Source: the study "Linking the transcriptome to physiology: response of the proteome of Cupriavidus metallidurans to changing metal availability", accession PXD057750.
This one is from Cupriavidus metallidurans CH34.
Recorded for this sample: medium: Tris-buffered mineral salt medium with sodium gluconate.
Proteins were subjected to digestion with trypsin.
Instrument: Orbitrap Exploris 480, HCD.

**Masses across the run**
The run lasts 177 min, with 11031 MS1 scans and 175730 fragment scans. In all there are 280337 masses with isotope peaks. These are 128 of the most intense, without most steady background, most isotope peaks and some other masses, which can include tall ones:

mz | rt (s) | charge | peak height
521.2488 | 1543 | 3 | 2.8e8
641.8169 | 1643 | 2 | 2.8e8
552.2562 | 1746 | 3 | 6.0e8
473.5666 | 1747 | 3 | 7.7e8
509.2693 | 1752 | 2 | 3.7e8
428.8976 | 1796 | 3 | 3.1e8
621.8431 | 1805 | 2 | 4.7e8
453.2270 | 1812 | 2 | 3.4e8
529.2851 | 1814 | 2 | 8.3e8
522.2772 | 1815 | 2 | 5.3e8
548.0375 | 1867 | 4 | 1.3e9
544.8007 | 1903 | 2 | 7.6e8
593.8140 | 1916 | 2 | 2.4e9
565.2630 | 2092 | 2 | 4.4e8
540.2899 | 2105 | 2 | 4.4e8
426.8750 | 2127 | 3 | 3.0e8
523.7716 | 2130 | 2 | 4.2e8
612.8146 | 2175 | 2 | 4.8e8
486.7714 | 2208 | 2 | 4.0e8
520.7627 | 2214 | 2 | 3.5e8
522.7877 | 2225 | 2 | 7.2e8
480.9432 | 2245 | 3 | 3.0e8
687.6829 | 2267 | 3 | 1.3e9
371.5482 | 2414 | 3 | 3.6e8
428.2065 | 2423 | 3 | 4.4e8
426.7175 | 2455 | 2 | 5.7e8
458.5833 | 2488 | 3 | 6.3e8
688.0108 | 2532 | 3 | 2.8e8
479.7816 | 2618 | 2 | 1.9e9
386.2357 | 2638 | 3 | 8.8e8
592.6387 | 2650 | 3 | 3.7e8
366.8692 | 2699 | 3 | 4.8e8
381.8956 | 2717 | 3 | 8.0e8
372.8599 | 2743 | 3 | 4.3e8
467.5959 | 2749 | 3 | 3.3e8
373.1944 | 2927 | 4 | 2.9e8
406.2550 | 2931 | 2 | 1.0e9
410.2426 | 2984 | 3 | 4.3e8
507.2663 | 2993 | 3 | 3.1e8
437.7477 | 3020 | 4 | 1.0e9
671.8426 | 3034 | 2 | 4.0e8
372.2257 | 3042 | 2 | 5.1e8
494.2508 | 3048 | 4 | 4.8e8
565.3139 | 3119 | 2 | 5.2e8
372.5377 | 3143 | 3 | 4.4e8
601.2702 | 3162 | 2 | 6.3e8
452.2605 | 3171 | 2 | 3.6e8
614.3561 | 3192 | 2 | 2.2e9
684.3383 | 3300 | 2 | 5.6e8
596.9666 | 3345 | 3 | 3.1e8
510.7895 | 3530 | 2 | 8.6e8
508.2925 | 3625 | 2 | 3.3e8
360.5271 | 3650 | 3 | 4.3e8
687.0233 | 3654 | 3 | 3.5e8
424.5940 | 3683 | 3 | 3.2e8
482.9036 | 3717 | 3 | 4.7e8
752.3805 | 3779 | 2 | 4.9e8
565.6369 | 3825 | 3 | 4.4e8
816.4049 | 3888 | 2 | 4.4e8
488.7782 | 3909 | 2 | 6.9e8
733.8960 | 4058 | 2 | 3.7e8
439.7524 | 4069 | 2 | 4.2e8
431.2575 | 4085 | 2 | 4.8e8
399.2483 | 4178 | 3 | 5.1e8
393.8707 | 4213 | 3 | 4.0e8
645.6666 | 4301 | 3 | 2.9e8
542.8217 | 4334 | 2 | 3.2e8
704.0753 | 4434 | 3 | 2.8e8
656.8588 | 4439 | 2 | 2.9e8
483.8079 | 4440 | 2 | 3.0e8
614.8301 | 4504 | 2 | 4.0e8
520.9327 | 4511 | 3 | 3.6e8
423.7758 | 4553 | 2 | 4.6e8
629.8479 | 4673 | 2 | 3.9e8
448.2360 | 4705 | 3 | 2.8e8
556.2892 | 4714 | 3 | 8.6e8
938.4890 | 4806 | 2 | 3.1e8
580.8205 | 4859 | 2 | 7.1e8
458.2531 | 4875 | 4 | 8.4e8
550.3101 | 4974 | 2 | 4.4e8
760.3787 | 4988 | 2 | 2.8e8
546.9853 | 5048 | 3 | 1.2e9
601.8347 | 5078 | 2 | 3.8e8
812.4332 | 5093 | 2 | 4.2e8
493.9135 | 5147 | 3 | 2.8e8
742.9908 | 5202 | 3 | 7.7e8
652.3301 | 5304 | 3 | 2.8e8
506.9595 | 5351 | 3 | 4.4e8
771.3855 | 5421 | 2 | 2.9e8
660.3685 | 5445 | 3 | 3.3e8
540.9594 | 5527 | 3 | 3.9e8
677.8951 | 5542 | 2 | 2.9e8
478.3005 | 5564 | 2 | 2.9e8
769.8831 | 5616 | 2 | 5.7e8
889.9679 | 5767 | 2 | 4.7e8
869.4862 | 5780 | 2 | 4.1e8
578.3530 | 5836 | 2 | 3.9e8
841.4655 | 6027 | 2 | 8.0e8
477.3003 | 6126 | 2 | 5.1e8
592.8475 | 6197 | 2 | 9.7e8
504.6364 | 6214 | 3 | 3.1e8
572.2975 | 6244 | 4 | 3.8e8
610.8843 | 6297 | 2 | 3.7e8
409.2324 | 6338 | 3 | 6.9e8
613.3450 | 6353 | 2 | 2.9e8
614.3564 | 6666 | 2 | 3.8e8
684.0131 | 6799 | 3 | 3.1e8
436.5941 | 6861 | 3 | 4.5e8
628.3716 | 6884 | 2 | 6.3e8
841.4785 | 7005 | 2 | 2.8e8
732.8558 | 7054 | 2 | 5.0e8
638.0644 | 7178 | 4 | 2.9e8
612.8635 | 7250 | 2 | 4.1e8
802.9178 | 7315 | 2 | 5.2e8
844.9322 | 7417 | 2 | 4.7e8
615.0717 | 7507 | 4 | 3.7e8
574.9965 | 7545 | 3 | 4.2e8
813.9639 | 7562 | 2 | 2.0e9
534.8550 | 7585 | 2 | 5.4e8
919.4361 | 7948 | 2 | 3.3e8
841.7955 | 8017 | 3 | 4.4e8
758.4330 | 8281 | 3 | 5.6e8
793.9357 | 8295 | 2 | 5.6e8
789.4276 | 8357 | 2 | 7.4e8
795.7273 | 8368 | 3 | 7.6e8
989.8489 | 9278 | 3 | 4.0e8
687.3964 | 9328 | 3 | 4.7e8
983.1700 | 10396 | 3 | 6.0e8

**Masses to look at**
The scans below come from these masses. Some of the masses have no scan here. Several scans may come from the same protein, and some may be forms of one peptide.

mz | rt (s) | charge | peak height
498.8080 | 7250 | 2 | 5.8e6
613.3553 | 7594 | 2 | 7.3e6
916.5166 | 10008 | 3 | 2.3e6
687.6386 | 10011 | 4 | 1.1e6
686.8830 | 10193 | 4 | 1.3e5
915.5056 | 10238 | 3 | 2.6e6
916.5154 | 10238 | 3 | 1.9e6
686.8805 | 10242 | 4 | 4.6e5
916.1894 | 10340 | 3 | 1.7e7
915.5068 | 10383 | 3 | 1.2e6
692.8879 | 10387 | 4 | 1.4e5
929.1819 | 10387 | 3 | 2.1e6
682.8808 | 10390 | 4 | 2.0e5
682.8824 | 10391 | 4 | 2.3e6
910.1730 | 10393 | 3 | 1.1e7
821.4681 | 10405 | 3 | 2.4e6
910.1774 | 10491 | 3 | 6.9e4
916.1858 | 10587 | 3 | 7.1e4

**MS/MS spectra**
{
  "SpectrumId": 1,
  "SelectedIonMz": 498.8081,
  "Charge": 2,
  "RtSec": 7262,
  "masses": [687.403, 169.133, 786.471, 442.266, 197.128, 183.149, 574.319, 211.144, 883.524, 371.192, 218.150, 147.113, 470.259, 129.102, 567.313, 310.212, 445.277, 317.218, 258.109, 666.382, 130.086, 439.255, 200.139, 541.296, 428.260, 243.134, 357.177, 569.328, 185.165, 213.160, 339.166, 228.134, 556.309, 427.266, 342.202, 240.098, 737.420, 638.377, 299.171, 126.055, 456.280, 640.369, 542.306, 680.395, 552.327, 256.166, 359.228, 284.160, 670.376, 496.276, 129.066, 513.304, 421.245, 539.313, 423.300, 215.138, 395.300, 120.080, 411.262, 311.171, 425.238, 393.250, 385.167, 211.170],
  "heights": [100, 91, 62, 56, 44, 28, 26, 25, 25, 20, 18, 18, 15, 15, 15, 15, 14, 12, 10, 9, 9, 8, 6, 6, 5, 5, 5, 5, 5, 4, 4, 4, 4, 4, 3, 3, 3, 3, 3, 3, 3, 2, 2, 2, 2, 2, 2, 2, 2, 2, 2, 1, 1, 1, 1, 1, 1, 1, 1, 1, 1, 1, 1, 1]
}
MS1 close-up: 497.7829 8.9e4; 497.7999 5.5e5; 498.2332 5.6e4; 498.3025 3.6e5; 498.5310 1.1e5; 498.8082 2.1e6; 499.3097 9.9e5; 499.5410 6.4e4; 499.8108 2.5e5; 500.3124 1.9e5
Top candidate: LPVLEQVAK - very strong
Identified fragments: [(129.102, "y1-H2O"), (130.086, "y1-NH3"), (147.113, "y1"), (169.133, "internal PV-CO"), (183.149, "a2"), (185.165, "internal VL-CO"), (197.128, "internal PV"), (200.139, "y2-H2O"), (211.144, "b2"), (213.160, "internal VL"), (215.138, "internal LE-CO"), (218.150, "y2"), (228.134, "internal QV"), (240.098, "internal EQ-H2O"), (243.134, "internal LE"), (258.109, "internal EQ"), (299.171, "internal QVA"), (310.212, "b3"), (317.218, "y3"), (339.166, "internal EQV-H2O"), (342.202, "internal VLE"), (357.177, "internal EQV"), (371.192, "internal LEQ"), (395.300, "a4"), (423.300, "b4"), (427.266, "y4-H2O"), (439.255, "internal PVLE"), (442.266, "y8 2+"), (445.277, "y4"), (470.259, "internal VLEQ"), (556.309, "y5-H2O"), (567.313, "internal PVLEQ"), (574.319, "y5"), (666.382, "internal PVLEQV"), (670.376, "y6-NH3"), (680.395, "b6"), (687.403, "y6"), (786.471, "y7"), (883.524, "y8")]

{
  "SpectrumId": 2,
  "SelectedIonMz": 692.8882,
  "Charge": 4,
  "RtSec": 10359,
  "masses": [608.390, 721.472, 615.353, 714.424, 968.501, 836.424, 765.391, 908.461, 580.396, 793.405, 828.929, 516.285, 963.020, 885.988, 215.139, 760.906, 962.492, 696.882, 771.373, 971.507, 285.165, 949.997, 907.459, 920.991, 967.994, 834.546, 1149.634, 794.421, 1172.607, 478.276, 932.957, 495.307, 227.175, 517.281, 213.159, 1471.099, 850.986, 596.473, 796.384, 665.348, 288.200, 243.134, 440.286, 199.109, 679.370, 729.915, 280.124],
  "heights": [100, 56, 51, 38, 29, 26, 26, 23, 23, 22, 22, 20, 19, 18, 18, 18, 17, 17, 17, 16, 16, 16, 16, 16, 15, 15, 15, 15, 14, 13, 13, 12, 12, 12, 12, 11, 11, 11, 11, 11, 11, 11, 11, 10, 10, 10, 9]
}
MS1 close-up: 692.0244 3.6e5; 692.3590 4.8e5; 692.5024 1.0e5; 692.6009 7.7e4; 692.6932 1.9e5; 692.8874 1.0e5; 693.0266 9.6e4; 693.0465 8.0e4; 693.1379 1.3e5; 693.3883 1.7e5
Top candidate: AGRPLLIIAEDVEGEALATLVVNNIR, carrying a sodium ion in place of a proton (+21.982 Da) at an undetermined site - strong
Identified fragments: [(213.159, "internal LV"), (215.139, "internal TL"), (227.175, "internal LL"), (285.165, "b3"), (288.200, "y2"), (478.276, "b5-NH3"), (495.307, "b5"), (516.285, "y4"), (608.390, "b6"), (615.353, "y5"), (714.424, "y6"), (721.472, "b7"), (760.906, "y14 2+"), (793.405, "b15 2+"), (828.929, "b16 2+"), (834.546, "b8"), (920.991, "b18 2+"), (962.492, "b19-H2O 2+"), (963.020, "b19-NH3 2+"), (967.994, "y18 2+"), (968.501, "y18 2+ 13C"), (971.507, "b19 2+")]

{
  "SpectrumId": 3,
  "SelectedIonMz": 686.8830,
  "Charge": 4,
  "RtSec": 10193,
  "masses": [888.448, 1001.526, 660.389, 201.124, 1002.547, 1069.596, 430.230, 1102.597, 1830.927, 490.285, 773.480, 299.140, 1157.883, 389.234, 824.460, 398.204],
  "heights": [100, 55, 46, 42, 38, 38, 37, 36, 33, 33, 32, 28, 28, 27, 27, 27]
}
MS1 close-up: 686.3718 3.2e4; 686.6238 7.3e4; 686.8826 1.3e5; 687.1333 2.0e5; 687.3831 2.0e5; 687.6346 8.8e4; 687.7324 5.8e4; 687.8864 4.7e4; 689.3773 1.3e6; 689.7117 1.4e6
Top candidate: KAM[Oxidation]LEDIAILTGGTVIAEEIGLTLEK - strong
Identified fragments: [(201.124, "internal TV"), (389.234, "y3"), (490.285, "y4"), (660.389, "y6"), (773.480, "y7"), (888.448, "b8"), (1001.526, "b9"), (1069.596, "y21-H2O 2+"), (1102.597, "y10")]

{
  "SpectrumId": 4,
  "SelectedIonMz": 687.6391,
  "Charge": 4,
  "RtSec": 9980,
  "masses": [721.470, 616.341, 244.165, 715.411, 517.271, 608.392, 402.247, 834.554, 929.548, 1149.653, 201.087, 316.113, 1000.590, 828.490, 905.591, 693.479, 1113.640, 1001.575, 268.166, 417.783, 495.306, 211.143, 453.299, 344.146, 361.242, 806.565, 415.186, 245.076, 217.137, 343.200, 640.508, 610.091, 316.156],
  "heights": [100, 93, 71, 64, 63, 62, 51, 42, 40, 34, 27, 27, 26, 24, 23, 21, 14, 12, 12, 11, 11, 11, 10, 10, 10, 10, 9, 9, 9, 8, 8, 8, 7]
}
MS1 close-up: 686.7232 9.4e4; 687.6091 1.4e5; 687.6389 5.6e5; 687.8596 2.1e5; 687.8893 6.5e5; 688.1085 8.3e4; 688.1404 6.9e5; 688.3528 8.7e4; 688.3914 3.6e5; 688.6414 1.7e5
Relative to scan 2, the neutral mass is about 21.00 Da lighter. Recurring here: scan 2's b5, b6, b7 and b8.
Top candidate: AGRPLLIIAEDVEGEALATLVVN[Deamidated]NIR - strong
Identified fragments: [(201.087, "internal AE"), (211.143, "internal PL"), (245.076, "internal ED"), (316.113, "internal AED"), (344.146, "internal EDV"), (361.242, "b7 2+"), (402.247, "y3"), (415.186, "internal AEDV"), (417.783, "b8 2+"), (453.299, "b9 2+"), (495.306, "b5"), (517.271, "y4"), (608.392, "b6"), (616.341, "y5"), (693.479, "a7"), (715.411, "y6"), (721.470, "b7"), (806.565, "a8"), (828.490, "y7"), (834.554, "b8"), (905.591, "b9"), (929.548, "y8"), (1000.590, "y9"), (1149.653, "b11")]

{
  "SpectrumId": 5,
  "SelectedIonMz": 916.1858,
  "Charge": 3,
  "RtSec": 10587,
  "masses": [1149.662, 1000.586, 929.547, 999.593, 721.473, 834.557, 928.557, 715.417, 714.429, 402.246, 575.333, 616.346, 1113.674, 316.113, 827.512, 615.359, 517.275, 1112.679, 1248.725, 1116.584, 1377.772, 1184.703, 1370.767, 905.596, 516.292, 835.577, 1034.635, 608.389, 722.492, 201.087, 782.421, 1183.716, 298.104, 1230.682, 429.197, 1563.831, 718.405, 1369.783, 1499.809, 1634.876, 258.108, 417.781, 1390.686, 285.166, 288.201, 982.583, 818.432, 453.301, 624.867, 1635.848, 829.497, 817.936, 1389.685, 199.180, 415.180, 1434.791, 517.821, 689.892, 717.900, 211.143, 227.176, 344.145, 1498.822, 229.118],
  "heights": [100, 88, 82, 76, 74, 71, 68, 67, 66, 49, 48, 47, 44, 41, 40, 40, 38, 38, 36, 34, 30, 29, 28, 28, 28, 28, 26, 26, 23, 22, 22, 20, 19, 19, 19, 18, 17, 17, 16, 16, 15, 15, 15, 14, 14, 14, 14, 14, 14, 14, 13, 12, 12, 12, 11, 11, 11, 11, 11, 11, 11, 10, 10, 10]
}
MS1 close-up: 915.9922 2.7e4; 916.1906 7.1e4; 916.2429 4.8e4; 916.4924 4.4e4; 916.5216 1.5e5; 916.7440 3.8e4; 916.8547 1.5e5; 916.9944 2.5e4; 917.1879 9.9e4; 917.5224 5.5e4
Relative to scan 4, this peptide measures about 0.99 Da lighter. Shared peaks include that scan's b6, b7, b8, b8 2+, b9, b9 2+, b11 and y3. Shifted by that mass: that scan's y4 to 516.292, y5 to 615.359, y6 to 714.429, y7 to 827.512, y8 to 928.557.
Top candidate: AGRPLLIIAEDVEGEALATLVVNNIR - very strong
Identified fragments: [(199.180, "internal LL-CO"), (201.087, "internal AE"), (211.143, "internal PL"), (227.176, "internal LL"), (229.118, "internal VE"), (258.108, "internal GEA"), (285.166, "b3"), (288.201, "y2"), (298.104, "internal AED-H2O"), (316.113, "internal AED"), (344.145, "internal EDV"), (402.246, "y3"), (415.180, "internal AEDV"), (417.781, "b8 2+"), (429.197, "internal IAED"), (453.301, "b9 2+"), (516.292, "y4"), (517.821, "b10 2+"), (575.333, "b11 2+"), (608.389, "b6"), (615.359, "y5"), (624.867, "b12 2+"), (714.429, "y6"), (717.900, "b14 2+"), (718.405, "b14 2+ 13C"), (721.473, "b7"), (782.421, "b15 2+"), (817.936, "b16 2+"), (818.432, "b16 2+ 13C"), (827.512, "y7"), (834.557, "b8"), (905.596, "b9"), (928.557, "y8"), (999.593, "y9"), (1034.635, "b10"), (1112.679, "y10"), (1113.674, "y10 13C"), (1149.662, "b11"), (1183.716, "y11"), (1248.725, "b12"), (1369.783, "y13"), (1377.772, "b13"), (1434.791, "b14"), (1498.822, "y14"), (1563.831, "b15"), (1634.876, "b16")]

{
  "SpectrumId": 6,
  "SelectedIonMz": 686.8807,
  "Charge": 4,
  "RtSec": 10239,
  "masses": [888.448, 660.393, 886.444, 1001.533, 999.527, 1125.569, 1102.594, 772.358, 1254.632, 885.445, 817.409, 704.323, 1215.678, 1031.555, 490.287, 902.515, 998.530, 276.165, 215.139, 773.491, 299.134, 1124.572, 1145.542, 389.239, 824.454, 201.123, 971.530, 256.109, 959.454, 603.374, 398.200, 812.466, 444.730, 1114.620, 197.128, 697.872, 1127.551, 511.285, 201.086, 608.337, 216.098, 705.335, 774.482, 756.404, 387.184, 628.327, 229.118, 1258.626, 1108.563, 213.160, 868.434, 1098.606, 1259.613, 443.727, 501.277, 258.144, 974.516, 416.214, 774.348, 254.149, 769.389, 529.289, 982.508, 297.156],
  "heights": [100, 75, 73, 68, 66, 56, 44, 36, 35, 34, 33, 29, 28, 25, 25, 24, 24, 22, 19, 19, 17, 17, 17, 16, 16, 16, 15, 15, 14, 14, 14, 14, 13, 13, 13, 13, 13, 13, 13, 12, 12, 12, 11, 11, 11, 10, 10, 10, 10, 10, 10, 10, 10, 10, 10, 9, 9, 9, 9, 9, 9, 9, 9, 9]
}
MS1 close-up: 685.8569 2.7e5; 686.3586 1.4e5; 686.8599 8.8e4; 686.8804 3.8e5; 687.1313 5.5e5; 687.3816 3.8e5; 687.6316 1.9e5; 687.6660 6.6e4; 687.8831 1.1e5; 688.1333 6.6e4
Same precursor as scan 3. Recurring here: that scan's b8, b9, y3, y4, y6, y7 and y10.
Top candidate: KAM[Oxidation]LEDIAILTGGTVIAEEIGLTLEK - very strong
Identified fragments: [(197.128, "internal LT-H2O"), (201.086, "internal AE"), (201.123, "internal TV"), (213.160, "internal VI"), (215.139, "internal LT"), (216.098, "internal TGG"), (229.118, "internal DI"), (258.144, "y2-H2O"), (389.239, "y3"), (444.730, "b8 2+"), (490.287, "y4"), (501.277, "b9 2+"), (603.374, "y5"), (608.337, "b11 2+"), (628.327, "b12-NH3 2+"), (660.393, "y6"), (704.323, "b6"), (756.404, "b15-H2O 2+"), (773.491, "y7"), (817.409, "b7"), (824.454, "b8-CH4SO"), (888.448, "b8"), (902.515, "y8"), (1001.533, "b9"), (1031.555, "y9"), (1102.594, "y10"), (1114.620, "b10"), (1215.678, "b11")]

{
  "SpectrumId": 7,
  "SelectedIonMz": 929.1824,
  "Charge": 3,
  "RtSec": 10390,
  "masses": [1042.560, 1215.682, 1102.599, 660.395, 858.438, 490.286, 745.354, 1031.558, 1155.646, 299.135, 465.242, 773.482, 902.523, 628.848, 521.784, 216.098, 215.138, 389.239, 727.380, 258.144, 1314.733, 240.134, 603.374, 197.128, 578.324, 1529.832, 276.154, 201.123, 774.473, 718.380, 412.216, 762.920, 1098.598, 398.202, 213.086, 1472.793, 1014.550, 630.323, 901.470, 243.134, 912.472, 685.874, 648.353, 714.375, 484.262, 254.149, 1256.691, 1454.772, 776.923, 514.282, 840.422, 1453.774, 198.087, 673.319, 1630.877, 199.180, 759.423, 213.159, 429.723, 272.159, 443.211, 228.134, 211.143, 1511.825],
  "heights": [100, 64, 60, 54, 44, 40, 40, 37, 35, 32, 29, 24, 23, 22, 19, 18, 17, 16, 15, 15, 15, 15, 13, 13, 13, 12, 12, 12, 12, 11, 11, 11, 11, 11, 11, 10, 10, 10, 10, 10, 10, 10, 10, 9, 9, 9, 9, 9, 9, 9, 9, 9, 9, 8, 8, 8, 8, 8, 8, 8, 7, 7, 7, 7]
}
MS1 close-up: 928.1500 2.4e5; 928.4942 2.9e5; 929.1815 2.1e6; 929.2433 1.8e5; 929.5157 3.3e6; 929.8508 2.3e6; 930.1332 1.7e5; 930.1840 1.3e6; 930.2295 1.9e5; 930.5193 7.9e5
Top candidate: [Carbamidomethyl]-KAMLEDIAILTGGTVIAEEIGLTLEK - weak; alternatively K[Carbamidomethyl]AMLEDIAILTGGTVIAEEIGLTLEK - very weak
Positional isomers that this scan does not fully resolve.
Identified fragments (best match): [(197.128, "internal LT-H2O"), (198.087, "internal TGG-H2O"), (201.123, "internal TV"), (213.159, "internal VI"), (215.138, "internal LT"), (216.098, "internal TGG"), (240.134, "b2-NH3"), (243.134, "internal LE"), (254.149, "internal LTG-H2O"), (258.144, "y2-H2O"), (272.159, "internal LTG"), (276.154, "y2"), (389.239, "y3"), (429.723, "b7 2+"), (443.211, "internal IAEE"), (465.242, "b8 2+"), (484.262, "b4-NH3"), (490.286, "y4"), (521.784, "b9 2+"), (578.324, "b10 2+"), (603.374, "y5"), (628.848, "b11 2+"), (630.323, "b5"), (648.353, "b12-H2O 2+"), (660.395, "y6"), (685.874, "b13 2+"), (727.380, "b14-H2O 2+"), (745.354, "b6"), (773.482, "y7"), (776.923, "b15-H2O 2+"), (840.422, "b7-H2O"), (858.438, "b7"), (902.523, "y8"), (1014.550, "y9-NH3"), (1031.558, "y9"), (1042.560, "b9"), (1102.599, "y10"), (1155.646, "b10"), (1215.682, "y11"), (1256.691, "b11"), (1314.733, "y12"), (1453.774, "b14-H2O"), (1454.772, "b14-NH3"), (1511.825, "y15-H2O"), (1529.832, "y15"), (1630.877, "y16")]

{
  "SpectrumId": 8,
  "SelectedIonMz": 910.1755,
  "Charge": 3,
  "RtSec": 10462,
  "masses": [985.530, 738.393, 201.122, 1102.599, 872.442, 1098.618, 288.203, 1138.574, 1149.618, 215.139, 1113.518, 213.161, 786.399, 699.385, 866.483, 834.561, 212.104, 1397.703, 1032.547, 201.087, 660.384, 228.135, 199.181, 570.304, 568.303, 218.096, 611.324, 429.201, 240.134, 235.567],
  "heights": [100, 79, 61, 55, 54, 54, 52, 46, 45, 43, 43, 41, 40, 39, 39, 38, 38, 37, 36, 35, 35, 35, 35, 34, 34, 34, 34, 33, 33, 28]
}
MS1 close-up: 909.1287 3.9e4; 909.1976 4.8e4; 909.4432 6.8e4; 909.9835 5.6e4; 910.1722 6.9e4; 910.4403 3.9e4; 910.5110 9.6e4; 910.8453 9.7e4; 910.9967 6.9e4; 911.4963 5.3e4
Against scan 6, the neutral mass is about 15.99 Da lighter. The peaks in common include scan 6's y6 and y10. Shifted by that mass: that scan's b8 to 872.442, b9 to 985.530, b10 to 1098.618.
Top candidate: KAMLEDIAILTGGTVIAEEIGLTLEK - weak
Identified fragments: [(660.384, "y6"), (699.385, "y13-H2O 2+"), (872.442, "b8"), (985.530, "b9"), (1098.618, "b10"), (1102.599, "y10"), (1397.703, "b14-NH3")]

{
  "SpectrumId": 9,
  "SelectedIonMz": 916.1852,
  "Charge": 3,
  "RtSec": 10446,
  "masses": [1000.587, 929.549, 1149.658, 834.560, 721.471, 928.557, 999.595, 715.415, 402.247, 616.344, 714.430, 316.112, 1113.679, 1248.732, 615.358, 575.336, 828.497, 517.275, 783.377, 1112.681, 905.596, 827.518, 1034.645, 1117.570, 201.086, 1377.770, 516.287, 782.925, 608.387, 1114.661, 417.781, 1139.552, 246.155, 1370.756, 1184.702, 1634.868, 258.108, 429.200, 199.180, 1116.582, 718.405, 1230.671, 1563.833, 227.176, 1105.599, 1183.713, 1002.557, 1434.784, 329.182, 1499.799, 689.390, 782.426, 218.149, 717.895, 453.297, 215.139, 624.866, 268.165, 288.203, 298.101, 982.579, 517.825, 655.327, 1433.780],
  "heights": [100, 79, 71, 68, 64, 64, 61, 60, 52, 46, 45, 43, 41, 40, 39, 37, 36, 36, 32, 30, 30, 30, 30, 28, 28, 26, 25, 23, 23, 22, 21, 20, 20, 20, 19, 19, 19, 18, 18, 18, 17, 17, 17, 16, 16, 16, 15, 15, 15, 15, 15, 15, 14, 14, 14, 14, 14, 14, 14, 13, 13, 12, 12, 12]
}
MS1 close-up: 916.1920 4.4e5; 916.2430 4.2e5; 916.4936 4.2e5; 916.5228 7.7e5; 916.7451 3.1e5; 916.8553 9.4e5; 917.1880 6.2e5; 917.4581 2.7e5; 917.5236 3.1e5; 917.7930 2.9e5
Same precursor as scan 5, but 2 min earlier. Shared peaks include scan 5's y4, y5, y6, y7, y8, y9, y10 and y11.
Top candidate: AGRPLLIIAEDVEGEALATLVVNNIR - very strong
Identified fragments: [(199.180, "internal LL-CO"), (201.086, "internal AE"), (215.139, "internal TL"), (227.176, "internal LL"), (258.108, "internal GEA"), (288.203, "y2"), (298.101, "internal AED-H2O"), (316.112, "internal AED"), (402.247, "y3"), (417.781, "b8 2+"), (429.200, "internal IAED"), (453.297, "b9 2+"), (516.287, "y4"), (517.825, "b10 2+"), (575.336, "b11 2+"), (608.387, "b6"), (615.358, "y5"), (616.344, "b12-NH3 2+"), (624.866, "b12 2+"), (689.390, "b13 2+"), (714.430, "y6"), (717.895, "b14 2+"), (721.471, "b7"), (782.426, "b15 2+"), (782.925, "b15 2+ 13C"), (827.518, "y7"), (834.560, "b8"), (905.596, "b9"), (928.557, "y8"), (982.579, "y9-NH3"), (999.595, "y9"), (1034.645, "b10"), (1112.681, "y10"), (1113.679, "y10 13C"), (1149.658, "b11"), (1183.713, "y11"), (1248.732, "b12"), (1377.770, "b13"), (1434.784, "b14"), (1563.833, "b15"), (1634.868, "b16")]

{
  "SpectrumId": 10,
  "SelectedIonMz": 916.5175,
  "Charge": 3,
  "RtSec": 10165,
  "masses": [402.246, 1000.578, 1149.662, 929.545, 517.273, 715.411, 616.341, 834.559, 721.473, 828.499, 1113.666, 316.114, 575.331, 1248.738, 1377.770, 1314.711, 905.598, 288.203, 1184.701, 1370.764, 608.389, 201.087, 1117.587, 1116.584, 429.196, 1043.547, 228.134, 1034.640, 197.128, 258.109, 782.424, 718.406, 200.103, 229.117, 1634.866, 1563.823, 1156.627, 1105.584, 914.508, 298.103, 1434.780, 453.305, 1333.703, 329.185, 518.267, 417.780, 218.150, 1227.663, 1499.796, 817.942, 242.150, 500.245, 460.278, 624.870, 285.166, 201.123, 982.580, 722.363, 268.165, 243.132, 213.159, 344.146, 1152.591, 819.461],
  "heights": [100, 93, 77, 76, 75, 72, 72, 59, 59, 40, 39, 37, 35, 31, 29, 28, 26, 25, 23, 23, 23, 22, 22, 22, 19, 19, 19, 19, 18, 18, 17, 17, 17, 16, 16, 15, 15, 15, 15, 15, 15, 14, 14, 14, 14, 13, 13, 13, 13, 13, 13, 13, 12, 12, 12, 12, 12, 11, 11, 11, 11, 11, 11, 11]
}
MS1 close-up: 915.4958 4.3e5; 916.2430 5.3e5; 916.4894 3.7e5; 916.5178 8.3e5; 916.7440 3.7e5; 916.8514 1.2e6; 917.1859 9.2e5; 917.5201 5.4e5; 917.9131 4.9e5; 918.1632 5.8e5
The same neutral mass as scan 4, at another charge, but 3 min later. The peaks in common include that scan's b11, y3, y4, y5, y6, y7, y8 and y9.
Top candidate: AGRPLLIIAEDVEGEALATLVVN[Deamidated]NIR - strong; alternatively AGRPLLIIAEDVEGEALATLVVNN[Deamidated]IR - very weak
Positional isomers that this scan does not fully resolve.
Identified fragments (best match): [(201.087, "internal AE"), (201.123, "internal VE-CO"), (213.159, "internal LV"), (228.134, "internal NI"), (229.117, "internal VE"), (258.109, "internal GEA"), (285.166, "b3"), (288.203, "y2"), (298.103, "internal AED-H2O"), (316.114, "internal AED"), (344.146, "internal EDV"), (402.246, "y3"), (417.780, "b8 2+"), (429.196, "internal IAED"), (453.305, "b9 2+"), (500.245, "y4-NH3"), (517.273, "y4"), (575.331, "b11 2+"), (608.389, "b6"), (616.341, "y5"), (624.870, "b12 2+"), (715.411, "y6"), (721.473, "b7"), (782.424, "b15 2+"), (817.942, "b16 2+"), (828.499, "y7"), (834.559, "b8"), (905.598, "b9"), (929.545, "y8"), (982.580, "y9-H2O"), (1000.578, "y9"), (1034.640, "b10"), (1113.666, "y10"), (1149.662, "b11"), (1184.701, "y11"), (1248.738, "b12"), (1370.764, "y13"), (1377.770, "b13"), (1434.780, "b14"), (1499.796, "y14"), (1563.823, "b15"), (1634.866, "b16")]

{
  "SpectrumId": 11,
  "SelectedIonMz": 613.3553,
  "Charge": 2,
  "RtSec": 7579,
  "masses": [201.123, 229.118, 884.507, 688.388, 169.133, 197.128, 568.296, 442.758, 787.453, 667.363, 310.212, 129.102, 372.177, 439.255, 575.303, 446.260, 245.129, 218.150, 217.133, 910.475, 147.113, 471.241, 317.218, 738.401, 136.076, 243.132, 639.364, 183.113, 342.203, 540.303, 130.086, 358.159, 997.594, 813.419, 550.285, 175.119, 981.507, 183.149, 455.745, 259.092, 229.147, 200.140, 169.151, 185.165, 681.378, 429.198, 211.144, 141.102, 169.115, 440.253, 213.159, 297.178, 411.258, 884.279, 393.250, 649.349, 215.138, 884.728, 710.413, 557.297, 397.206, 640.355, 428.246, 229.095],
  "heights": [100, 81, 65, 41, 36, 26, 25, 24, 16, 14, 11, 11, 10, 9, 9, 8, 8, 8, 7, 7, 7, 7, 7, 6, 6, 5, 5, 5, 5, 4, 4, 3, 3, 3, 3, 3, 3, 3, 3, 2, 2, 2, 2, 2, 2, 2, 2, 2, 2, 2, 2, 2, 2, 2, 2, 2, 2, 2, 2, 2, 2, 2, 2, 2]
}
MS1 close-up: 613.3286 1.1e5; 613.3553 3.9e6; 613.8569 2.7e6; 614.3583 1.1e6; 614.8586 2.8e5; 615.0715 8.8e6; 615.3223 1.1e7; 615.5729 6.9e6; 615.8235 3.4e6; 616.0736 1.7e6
Relative to scan 1, this peptide measures about 229.09 Da heavier. Recurring here: scan 1's y1, y2 and y3.
Top candidate: DLLPVLEQ[Deamidated]VAK - very strong
Identified fragments: [(129.102, "y1-H2O"), (130.086, "y1-NH3"), (147.113, "y1"), (169.133, "internal PV-CO"), (183.149, "internal LP-CO"), (185.165, "internal VL-CO"), (197.128, "internal PV"), (200.140, "y2-H2O"), (201.123, "a2"), (211.144, "internal LP"), (213.159, "internal VL"), (215.138, "internal LE-CO"), (218.150, "y2"), (229.118, "b2"), (243.132, "internal LE"), (259.092, "internal EQ[Deamidated]"), (310.212, "internal LPV"), (317.218, "y3"), (342.203, "b3"), (358.159, "internal EQ[Deamidated]V"), (372.177, "internal LEQ[Deamidated]"), (411.258, "a4"), (429.198, "internal EQ[Deamidated]VA"), (439.255, "b4"), (442.758, "y8 2+"), (446.260, "y4"), (471.241, "internal VLEQ[Deamidated]"), (557.297, "y5-H2O"), (568.296, "internal PVLEQ[Deamidated]"), (575.303, "y5"), (667.363, "internal PVLEQ[Deamidated]V"), (688.388, "y6"), (787.453, "y7"), (884.507, "y8"), (997.594, "y9")]

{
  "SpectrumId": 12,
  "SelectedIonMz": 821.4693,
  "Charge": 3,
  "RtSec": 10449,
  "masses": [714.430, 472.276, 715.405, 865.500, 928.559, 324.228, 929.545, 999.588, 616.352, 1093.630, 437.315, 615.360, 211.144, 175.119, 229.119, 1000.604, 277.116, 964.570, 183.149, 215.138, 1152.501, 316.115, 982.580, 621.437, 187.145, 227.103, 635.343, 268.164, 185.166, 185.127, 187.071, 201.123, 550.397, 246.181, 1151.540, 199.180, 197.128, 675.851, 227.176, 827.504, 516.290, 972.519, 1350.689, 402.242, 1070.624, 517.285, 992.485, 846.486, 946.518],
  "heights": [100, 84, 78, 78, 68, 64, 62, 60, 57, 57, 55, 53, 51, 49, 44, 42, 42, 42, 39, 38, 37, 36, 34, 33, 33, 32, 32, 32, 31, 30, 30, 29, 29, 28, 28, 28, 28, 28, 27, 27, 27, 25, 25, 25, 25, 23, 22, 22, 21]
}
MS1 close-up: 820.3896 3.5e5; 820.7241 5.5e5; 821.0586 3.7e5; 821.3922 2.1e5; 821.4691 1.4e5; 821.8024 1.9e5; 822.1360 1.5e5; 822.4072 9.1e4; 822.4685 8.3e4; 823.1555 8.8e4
Against scan 9, the neutral mass is about 284.15 Da lighter. Recurring here: that scan's y3, y4, y5, y6, y7, y8 and y9. Shifted by that mass: that scan's b7 to 437.315 (b4 here), b9 to 621.437 (b6 here), b11 to 865.500 (b8 here), b12 to 964.570 (b9 here), b13 to 1093.630 (b10 here).
Top candidate: PLLIIAEDVEGEALATLVVNNIR - very strong
Identified fragments: [(175.119, "y1"), (183.149, "a2"), (185.127, "internal IA"), (187.071, "internal EG"), (187.145, "internal TL-CO"), (197.128, "internal TL-H2O"), (199.180, "internal LL-CO"), (201.123, "internal VE-CO"), (211.144, "b2"), (215.138, "internal TL"), (227.176, "internal LL"), (229.119, "internal VE"), (316.115, "internal AED"), (324.228, "b3"), (402.242, "y3"), (437.315, "b4"), (516.290, "y4"), (550.397, "b5"), (615.360, "y5"), (621.437, "b6"), (714.430, "y6"), (827.504, "y7"), (865.500, "b8"), (928.559, "y8"), (964.570, "b9"), (982.580, "y9-NH3"), (999.588, "y9"), (1093.630, "b10"), (1350.689, "b13")]

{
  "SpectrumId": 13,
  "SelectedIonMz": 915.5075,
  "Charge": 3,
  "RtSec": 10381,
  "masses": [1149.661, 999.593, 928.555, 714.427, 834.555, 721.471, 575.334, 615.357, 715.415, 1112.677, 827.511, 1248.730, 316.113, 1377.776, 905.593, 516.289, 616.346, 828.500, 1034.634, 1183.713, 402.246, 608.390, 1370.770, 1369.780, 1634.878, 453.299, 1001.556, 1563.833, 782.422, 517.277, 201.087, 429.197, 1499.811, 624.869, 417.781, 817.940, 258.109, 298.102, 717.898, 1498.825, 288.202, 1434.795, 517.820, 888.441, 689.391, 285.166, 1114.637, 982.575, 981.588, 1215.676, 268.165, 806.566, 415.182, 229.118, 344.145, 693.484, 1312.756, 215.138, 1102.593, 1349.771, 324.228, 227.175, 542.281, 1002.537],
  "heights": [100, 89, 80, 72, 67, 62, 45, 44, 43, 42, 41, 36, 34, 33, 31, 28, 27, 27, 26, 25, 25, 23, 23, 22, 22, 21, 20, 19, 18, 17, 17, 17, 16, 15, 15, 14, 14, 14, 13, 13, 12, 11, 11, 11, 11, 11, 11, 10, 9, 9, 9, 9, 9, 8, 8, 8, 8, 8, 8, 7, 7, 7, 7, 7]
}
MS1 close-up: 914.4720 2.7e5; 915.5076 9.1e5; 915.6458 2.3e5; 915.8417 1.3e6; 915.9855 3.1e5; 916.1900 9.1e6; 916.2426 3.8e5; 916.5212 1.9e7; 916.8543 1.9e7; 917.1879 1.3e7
The same neutral mass as scan 6, in a different charge state, but 2 min later. Recurring here: that scan's b8, b9, b10, b11 and y10.
Top candidate: KAM[Oxidation]LEDIAILTGGTVIAEEIGLTLEK - weak
Identified fragments: [(516.289, "y9 2+"), (888.441, "b8"), (1001.556, "b9"), (1102.593, "y10"), (1114.637, "b10"), (1215.676, "b11")]

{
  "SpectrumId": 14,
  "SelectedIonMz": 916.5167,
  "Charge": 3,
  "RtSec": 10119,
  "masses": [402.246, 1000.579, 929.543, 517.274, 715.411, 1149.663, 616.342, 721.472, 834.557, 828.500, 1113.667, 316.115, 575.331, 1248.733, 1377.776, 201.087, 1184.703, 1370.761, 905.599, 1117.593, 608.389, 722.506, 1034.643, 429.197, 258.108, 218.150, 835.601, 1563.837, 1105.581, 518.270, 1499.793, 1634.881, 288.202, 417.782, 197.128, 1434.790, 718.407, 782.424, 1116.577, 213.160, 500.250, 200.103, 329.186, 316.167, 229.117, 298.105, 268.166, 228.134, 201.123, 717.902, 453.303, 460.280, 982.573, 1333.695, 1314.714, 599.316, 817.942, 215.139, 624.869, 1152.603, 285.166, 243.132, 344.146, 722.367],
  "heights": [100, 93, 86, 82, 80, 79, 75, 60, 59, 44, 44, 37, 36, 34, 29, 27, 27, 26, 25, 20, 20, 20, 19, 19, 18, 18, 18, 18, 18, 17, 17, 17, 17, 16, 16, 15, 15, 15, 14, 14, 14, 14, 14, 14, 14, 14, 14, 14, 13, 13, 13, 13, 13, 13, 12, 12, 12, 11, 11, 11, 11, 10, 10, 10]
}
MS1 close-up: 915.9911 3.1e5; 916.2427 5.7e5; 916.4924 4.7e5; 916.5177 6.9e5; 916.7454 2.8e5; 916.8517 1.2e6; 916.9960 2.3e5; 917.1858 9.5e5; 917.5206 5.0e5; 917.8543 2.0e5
The same neutral mass as scan 4, in a different charge state, but 2 min later. Recurring here: scan 4's b11, y3, y4, y5, y6, y7, y8 and y9.
Top candidate: AGRPLLIIAEDVEGEALATLVVN[Deamidated]NIR - strong; alternatively AGRPLLIIAEDVEGEALATLVVNN[Deamidated]IR - very weak
Positional isomers that this scan does not fully resolve.
Identified fragments (best match): [(197.128, "internal TL-H2O"), (201.087, "internal AE"), (201.123, "internal VE-CO"), (213.160, "internal LV"), (215.139, "internal TL"), (228.134, "internal NI"), (229.117, "internal VE"), (258.108, "internal GEA"), (285.166, "b3"), (288.202, "y2"), (298.105, "internal AED-H2O"), (316.115, "internal AED"), (344.146, "internal EDV"), (402.246, "y3"), (417.782, "b8 2+"), (429.197, "internal IAED"), (453.303, "b9 2+"), (500.250, "y4-NH3"), (517.274, "y4"), (575.331, "b11 2+"), (599.316, "y5-NH3"), (608.389, "b6"), (616.342, "y5"), (624.869, "b12 2+"), (715.411, "y6"), (717.902, "b14 2+"), (718.407, "b14 2+ 13C"), (721.472, "b7"), (782.424, "b15 2+"), (817.942, "b16 2+"), (828.500, "y7"), (834.557, "b8"), (905.599, "b9"), (929.543, "y8"), (982.573, "y9-H2O"), (1000.579, "y9"), (1034.643, "b10"), (1113.667, "y10"), (1149.663, "b11"), (1184.703, "y11"), (1248.733, "b12"), (1370.761, "y13"), (1377.776, "b13"), (1434.790, "b14"), (1563.837, "b15"), (1634.881, "b16")]

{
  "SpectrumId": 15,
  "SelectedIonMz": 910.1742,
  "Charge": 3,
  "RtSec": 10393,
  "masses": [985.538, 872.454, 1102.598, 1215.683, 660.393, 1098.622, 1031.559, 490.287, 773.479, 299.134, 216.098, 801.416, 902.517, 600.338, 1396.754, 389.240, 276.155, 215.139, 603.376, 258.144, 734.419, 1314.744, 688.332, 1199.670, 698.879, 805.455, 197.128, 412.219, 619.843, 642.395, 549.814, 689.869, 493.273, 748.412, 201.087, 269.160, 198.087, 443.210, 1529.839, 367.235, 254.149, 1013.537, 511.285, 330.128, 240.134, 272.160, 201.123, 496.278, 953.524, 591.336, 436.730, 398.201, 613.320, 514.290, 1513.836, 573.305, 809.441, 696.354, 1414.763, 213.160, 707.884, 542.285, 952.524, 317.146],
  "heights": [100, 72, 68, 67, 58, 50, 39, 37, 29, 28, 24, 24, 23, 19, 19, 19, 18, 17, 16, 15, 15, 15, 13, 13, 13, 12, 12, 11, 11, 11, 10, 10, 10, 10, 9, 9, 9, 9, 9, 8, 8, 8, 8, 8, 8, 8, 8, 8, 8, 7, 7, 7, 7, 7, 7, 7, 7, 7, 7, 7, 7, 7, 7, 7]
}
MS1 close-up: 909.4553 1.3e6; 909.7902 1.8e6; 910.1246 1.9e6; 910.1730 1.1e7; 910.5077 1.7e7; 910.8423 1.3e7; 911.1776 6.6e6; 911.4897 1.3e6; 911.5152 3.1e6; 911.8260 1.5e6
Relative to scan 6, this peptide measures about 15.99 Da lighter. Recurring here: scan 6's y3, y4, y5, y6, y7, y8, y9 and y10. Shifted by that mass, divided by the ion's charge: that scan's b6 to 688.332, b7 to 801.416, b8 to 872.454, b8 2+ to 436.730, b9 to 985.538.
Top candidate: KAMLEDIAILTGGTVIAEEIGLTLEK - very strong
Identified fragments: [(197.128, "internal LT-H2O"), (198.087, "internal TGG-H2O"), (201.087, "internal AE"), (201.123, "internal TV"), (213.160, "internal VI"), (215.139, "internal LT"), (216.098, "internal TGG"), (254.149, "internal LTG-H2O"), (258.144, "y2-H2O"), (272.160, "internal LTG"), (276.155, "y2"), (317.146, "internal TGGT"), (330.128, "internal AEE"), (389.240, "y3"), (436.730, "b8 2+"), (443.210, "internal IAEE"), (490.287, "y4"), (493.273, "b9 2+"), (549.814, "b10 2+"), (573.305, "b5"), (591.336, "b11-H2O 2+"), (600.338, "b11 2+"), (603.376, "y5"), (619.843, "b12-H2O 2+"), (660.393, "y6"), (688.332, "b6"), (698.879, "b14-H2O 2+"), (707.884, "b14 2+"), (748.412, "b15-H2O 2+"), (773.479, "y7"), (801.416, "b7"), (872.454, "b8"), (902.517, "y8"), (985.538, "b9"), (1031.559, "y9"), (1098.622, "b10"), (1102.598, "y10"), (1199.670, "b11"), (1215.683, "y11"), (1314.744, "y12"), (1396.754, "b14-H2O"), (1414.763, "b14"), (1513.836, "b15"), (1529.839, "y15")]

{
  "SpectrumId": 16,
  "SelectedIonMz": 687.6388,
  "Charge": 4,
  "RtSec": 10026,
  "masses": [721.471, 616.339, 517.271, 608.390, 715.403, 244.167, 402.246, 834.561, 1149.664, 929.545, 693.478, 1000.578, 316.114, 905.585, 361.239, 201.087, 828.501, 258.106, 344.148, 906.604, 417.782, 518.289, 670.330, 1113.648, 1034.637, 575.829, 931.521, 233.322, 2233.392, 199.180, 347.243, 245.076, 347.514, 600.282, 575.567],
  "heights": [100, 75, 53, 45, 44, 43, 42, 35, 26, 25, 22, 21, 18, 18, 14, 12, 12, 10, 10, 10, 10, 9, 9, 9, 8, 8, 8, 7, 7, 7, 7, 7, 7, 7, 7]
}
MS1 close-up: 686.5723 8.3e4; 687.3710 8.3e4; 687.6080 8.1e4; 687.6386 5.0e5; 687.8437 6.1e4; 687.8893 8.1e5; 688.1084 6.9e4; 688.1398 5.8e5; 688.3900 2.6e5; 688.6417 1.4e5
Same precursor as scan 4. Recurring here: scan 4's b11, y3, y4, y5, y6, y7, y8 and y9.
Top candidate: AGRPLLIIAEDVEGEALATLVVN[Deamidated]NIR - strong
Identified fragments: [(201.087, "internal AE"), (245.076, "internal ED"), (258.106, "internal GEA"), (316.114, "internal AED"), (344.148, "internal EDV"), (361.239, "b7 2+"), (402.246, "y3"), (417.782, "b8 2+"), (517.271, "y4"), (608.390, "b6"), (616.339, "y5"), (693.478, "a7"), (715.403, "y6"), (721.471, "b7"), (828.501, "y7"), (834.561, "b8"), (905.585, "b9"), (929.545, "y8"), (1000.578, "y9"), (1034.637, "b10"), (1113.648, "y10"), (1149.664, "b11")]

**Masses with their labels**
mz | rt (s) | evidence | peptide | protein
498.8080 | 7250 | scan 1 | LPVLEQVAK | groEL
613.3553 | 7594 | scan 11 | DLLPVLEQ[Deamidated]VAK | groEL
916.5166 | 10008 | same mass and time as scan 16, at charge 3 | AGRPLLIIAEDVEGEALATLVVN[Deamidated]NIR | groEL
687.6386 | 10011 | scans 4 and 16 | AGRPLLIIAEDVEGEALATLVVN[Deamidated]NIR | groEL
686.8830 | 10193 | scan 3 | KAM[Oxidation]LEDIAILTGGTVIAEEIGLTLEK | groEL
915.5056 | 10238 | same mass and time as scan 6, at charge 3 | KAM[Oxidation]LEDIAILTGGTVIAEEIGLTLEK | groEL
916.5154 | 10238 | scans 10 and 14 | AGRPLLIIAEDVEGEALATLVVN[Deamidated]NIR (site uncertain) | groEL
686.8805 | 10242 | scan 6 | KAM[Oxidation]LEDIAILTGGTVIAEEIGLTLEK | groEL
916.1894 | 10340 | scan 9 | AGRPLLIIAEDVEGEALATLVVNNIR | groEL
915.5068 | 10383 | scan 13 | KAM[Oxidation]LEDIAILTGGTVIAEEIGLTLEK (uncertain) | groEL, if the peptide is right
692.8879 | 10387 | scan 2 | AGRPLLIIAEDVEGEALATLVVNNIR + a sodium ion in place of a proton (+21.982 Da) (site open) | groEL
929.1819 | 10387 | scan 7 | [Carbamidomethyl]-KAMLEDIAILTGGTVIAEEIGLTLEK (only a guess) | groEL, if the peptide is right
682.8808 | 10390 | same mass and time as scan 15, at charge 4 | KAMLEDIAILTGGTVIAEEIGLTLEK | groEL
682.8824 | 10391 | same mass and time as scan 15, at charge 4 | KAMLEDIAILTGGTVIAEEIGLTLEK | groEL
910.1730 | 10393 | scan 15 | KAMLEDIAILTGGTVIAEEIGLTLEK | groEL
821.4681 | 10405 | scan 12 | PLLIIAEDVEGEALATLVVNNIR | groEL
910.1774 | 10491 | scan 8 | KAMLEDIAILTGGTVIAEEIGLTLEK (uncertain) | groEL, if the peptide is right
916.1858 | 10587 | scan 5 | AGRPLLIIAEDVEGEALATLVVNNIR | groEL

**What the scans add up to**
- Scans 1, 2, 3, 4, 5, 6, 9, 10, 11, 12, 14, 15 and 16: 5 peptides of Chaperonin GroEL (groEL, Q1LQS4). These scans cover residues 232-268 and 286-311 of its 547 residues. Scans 7, 8 and 13 may belong here too.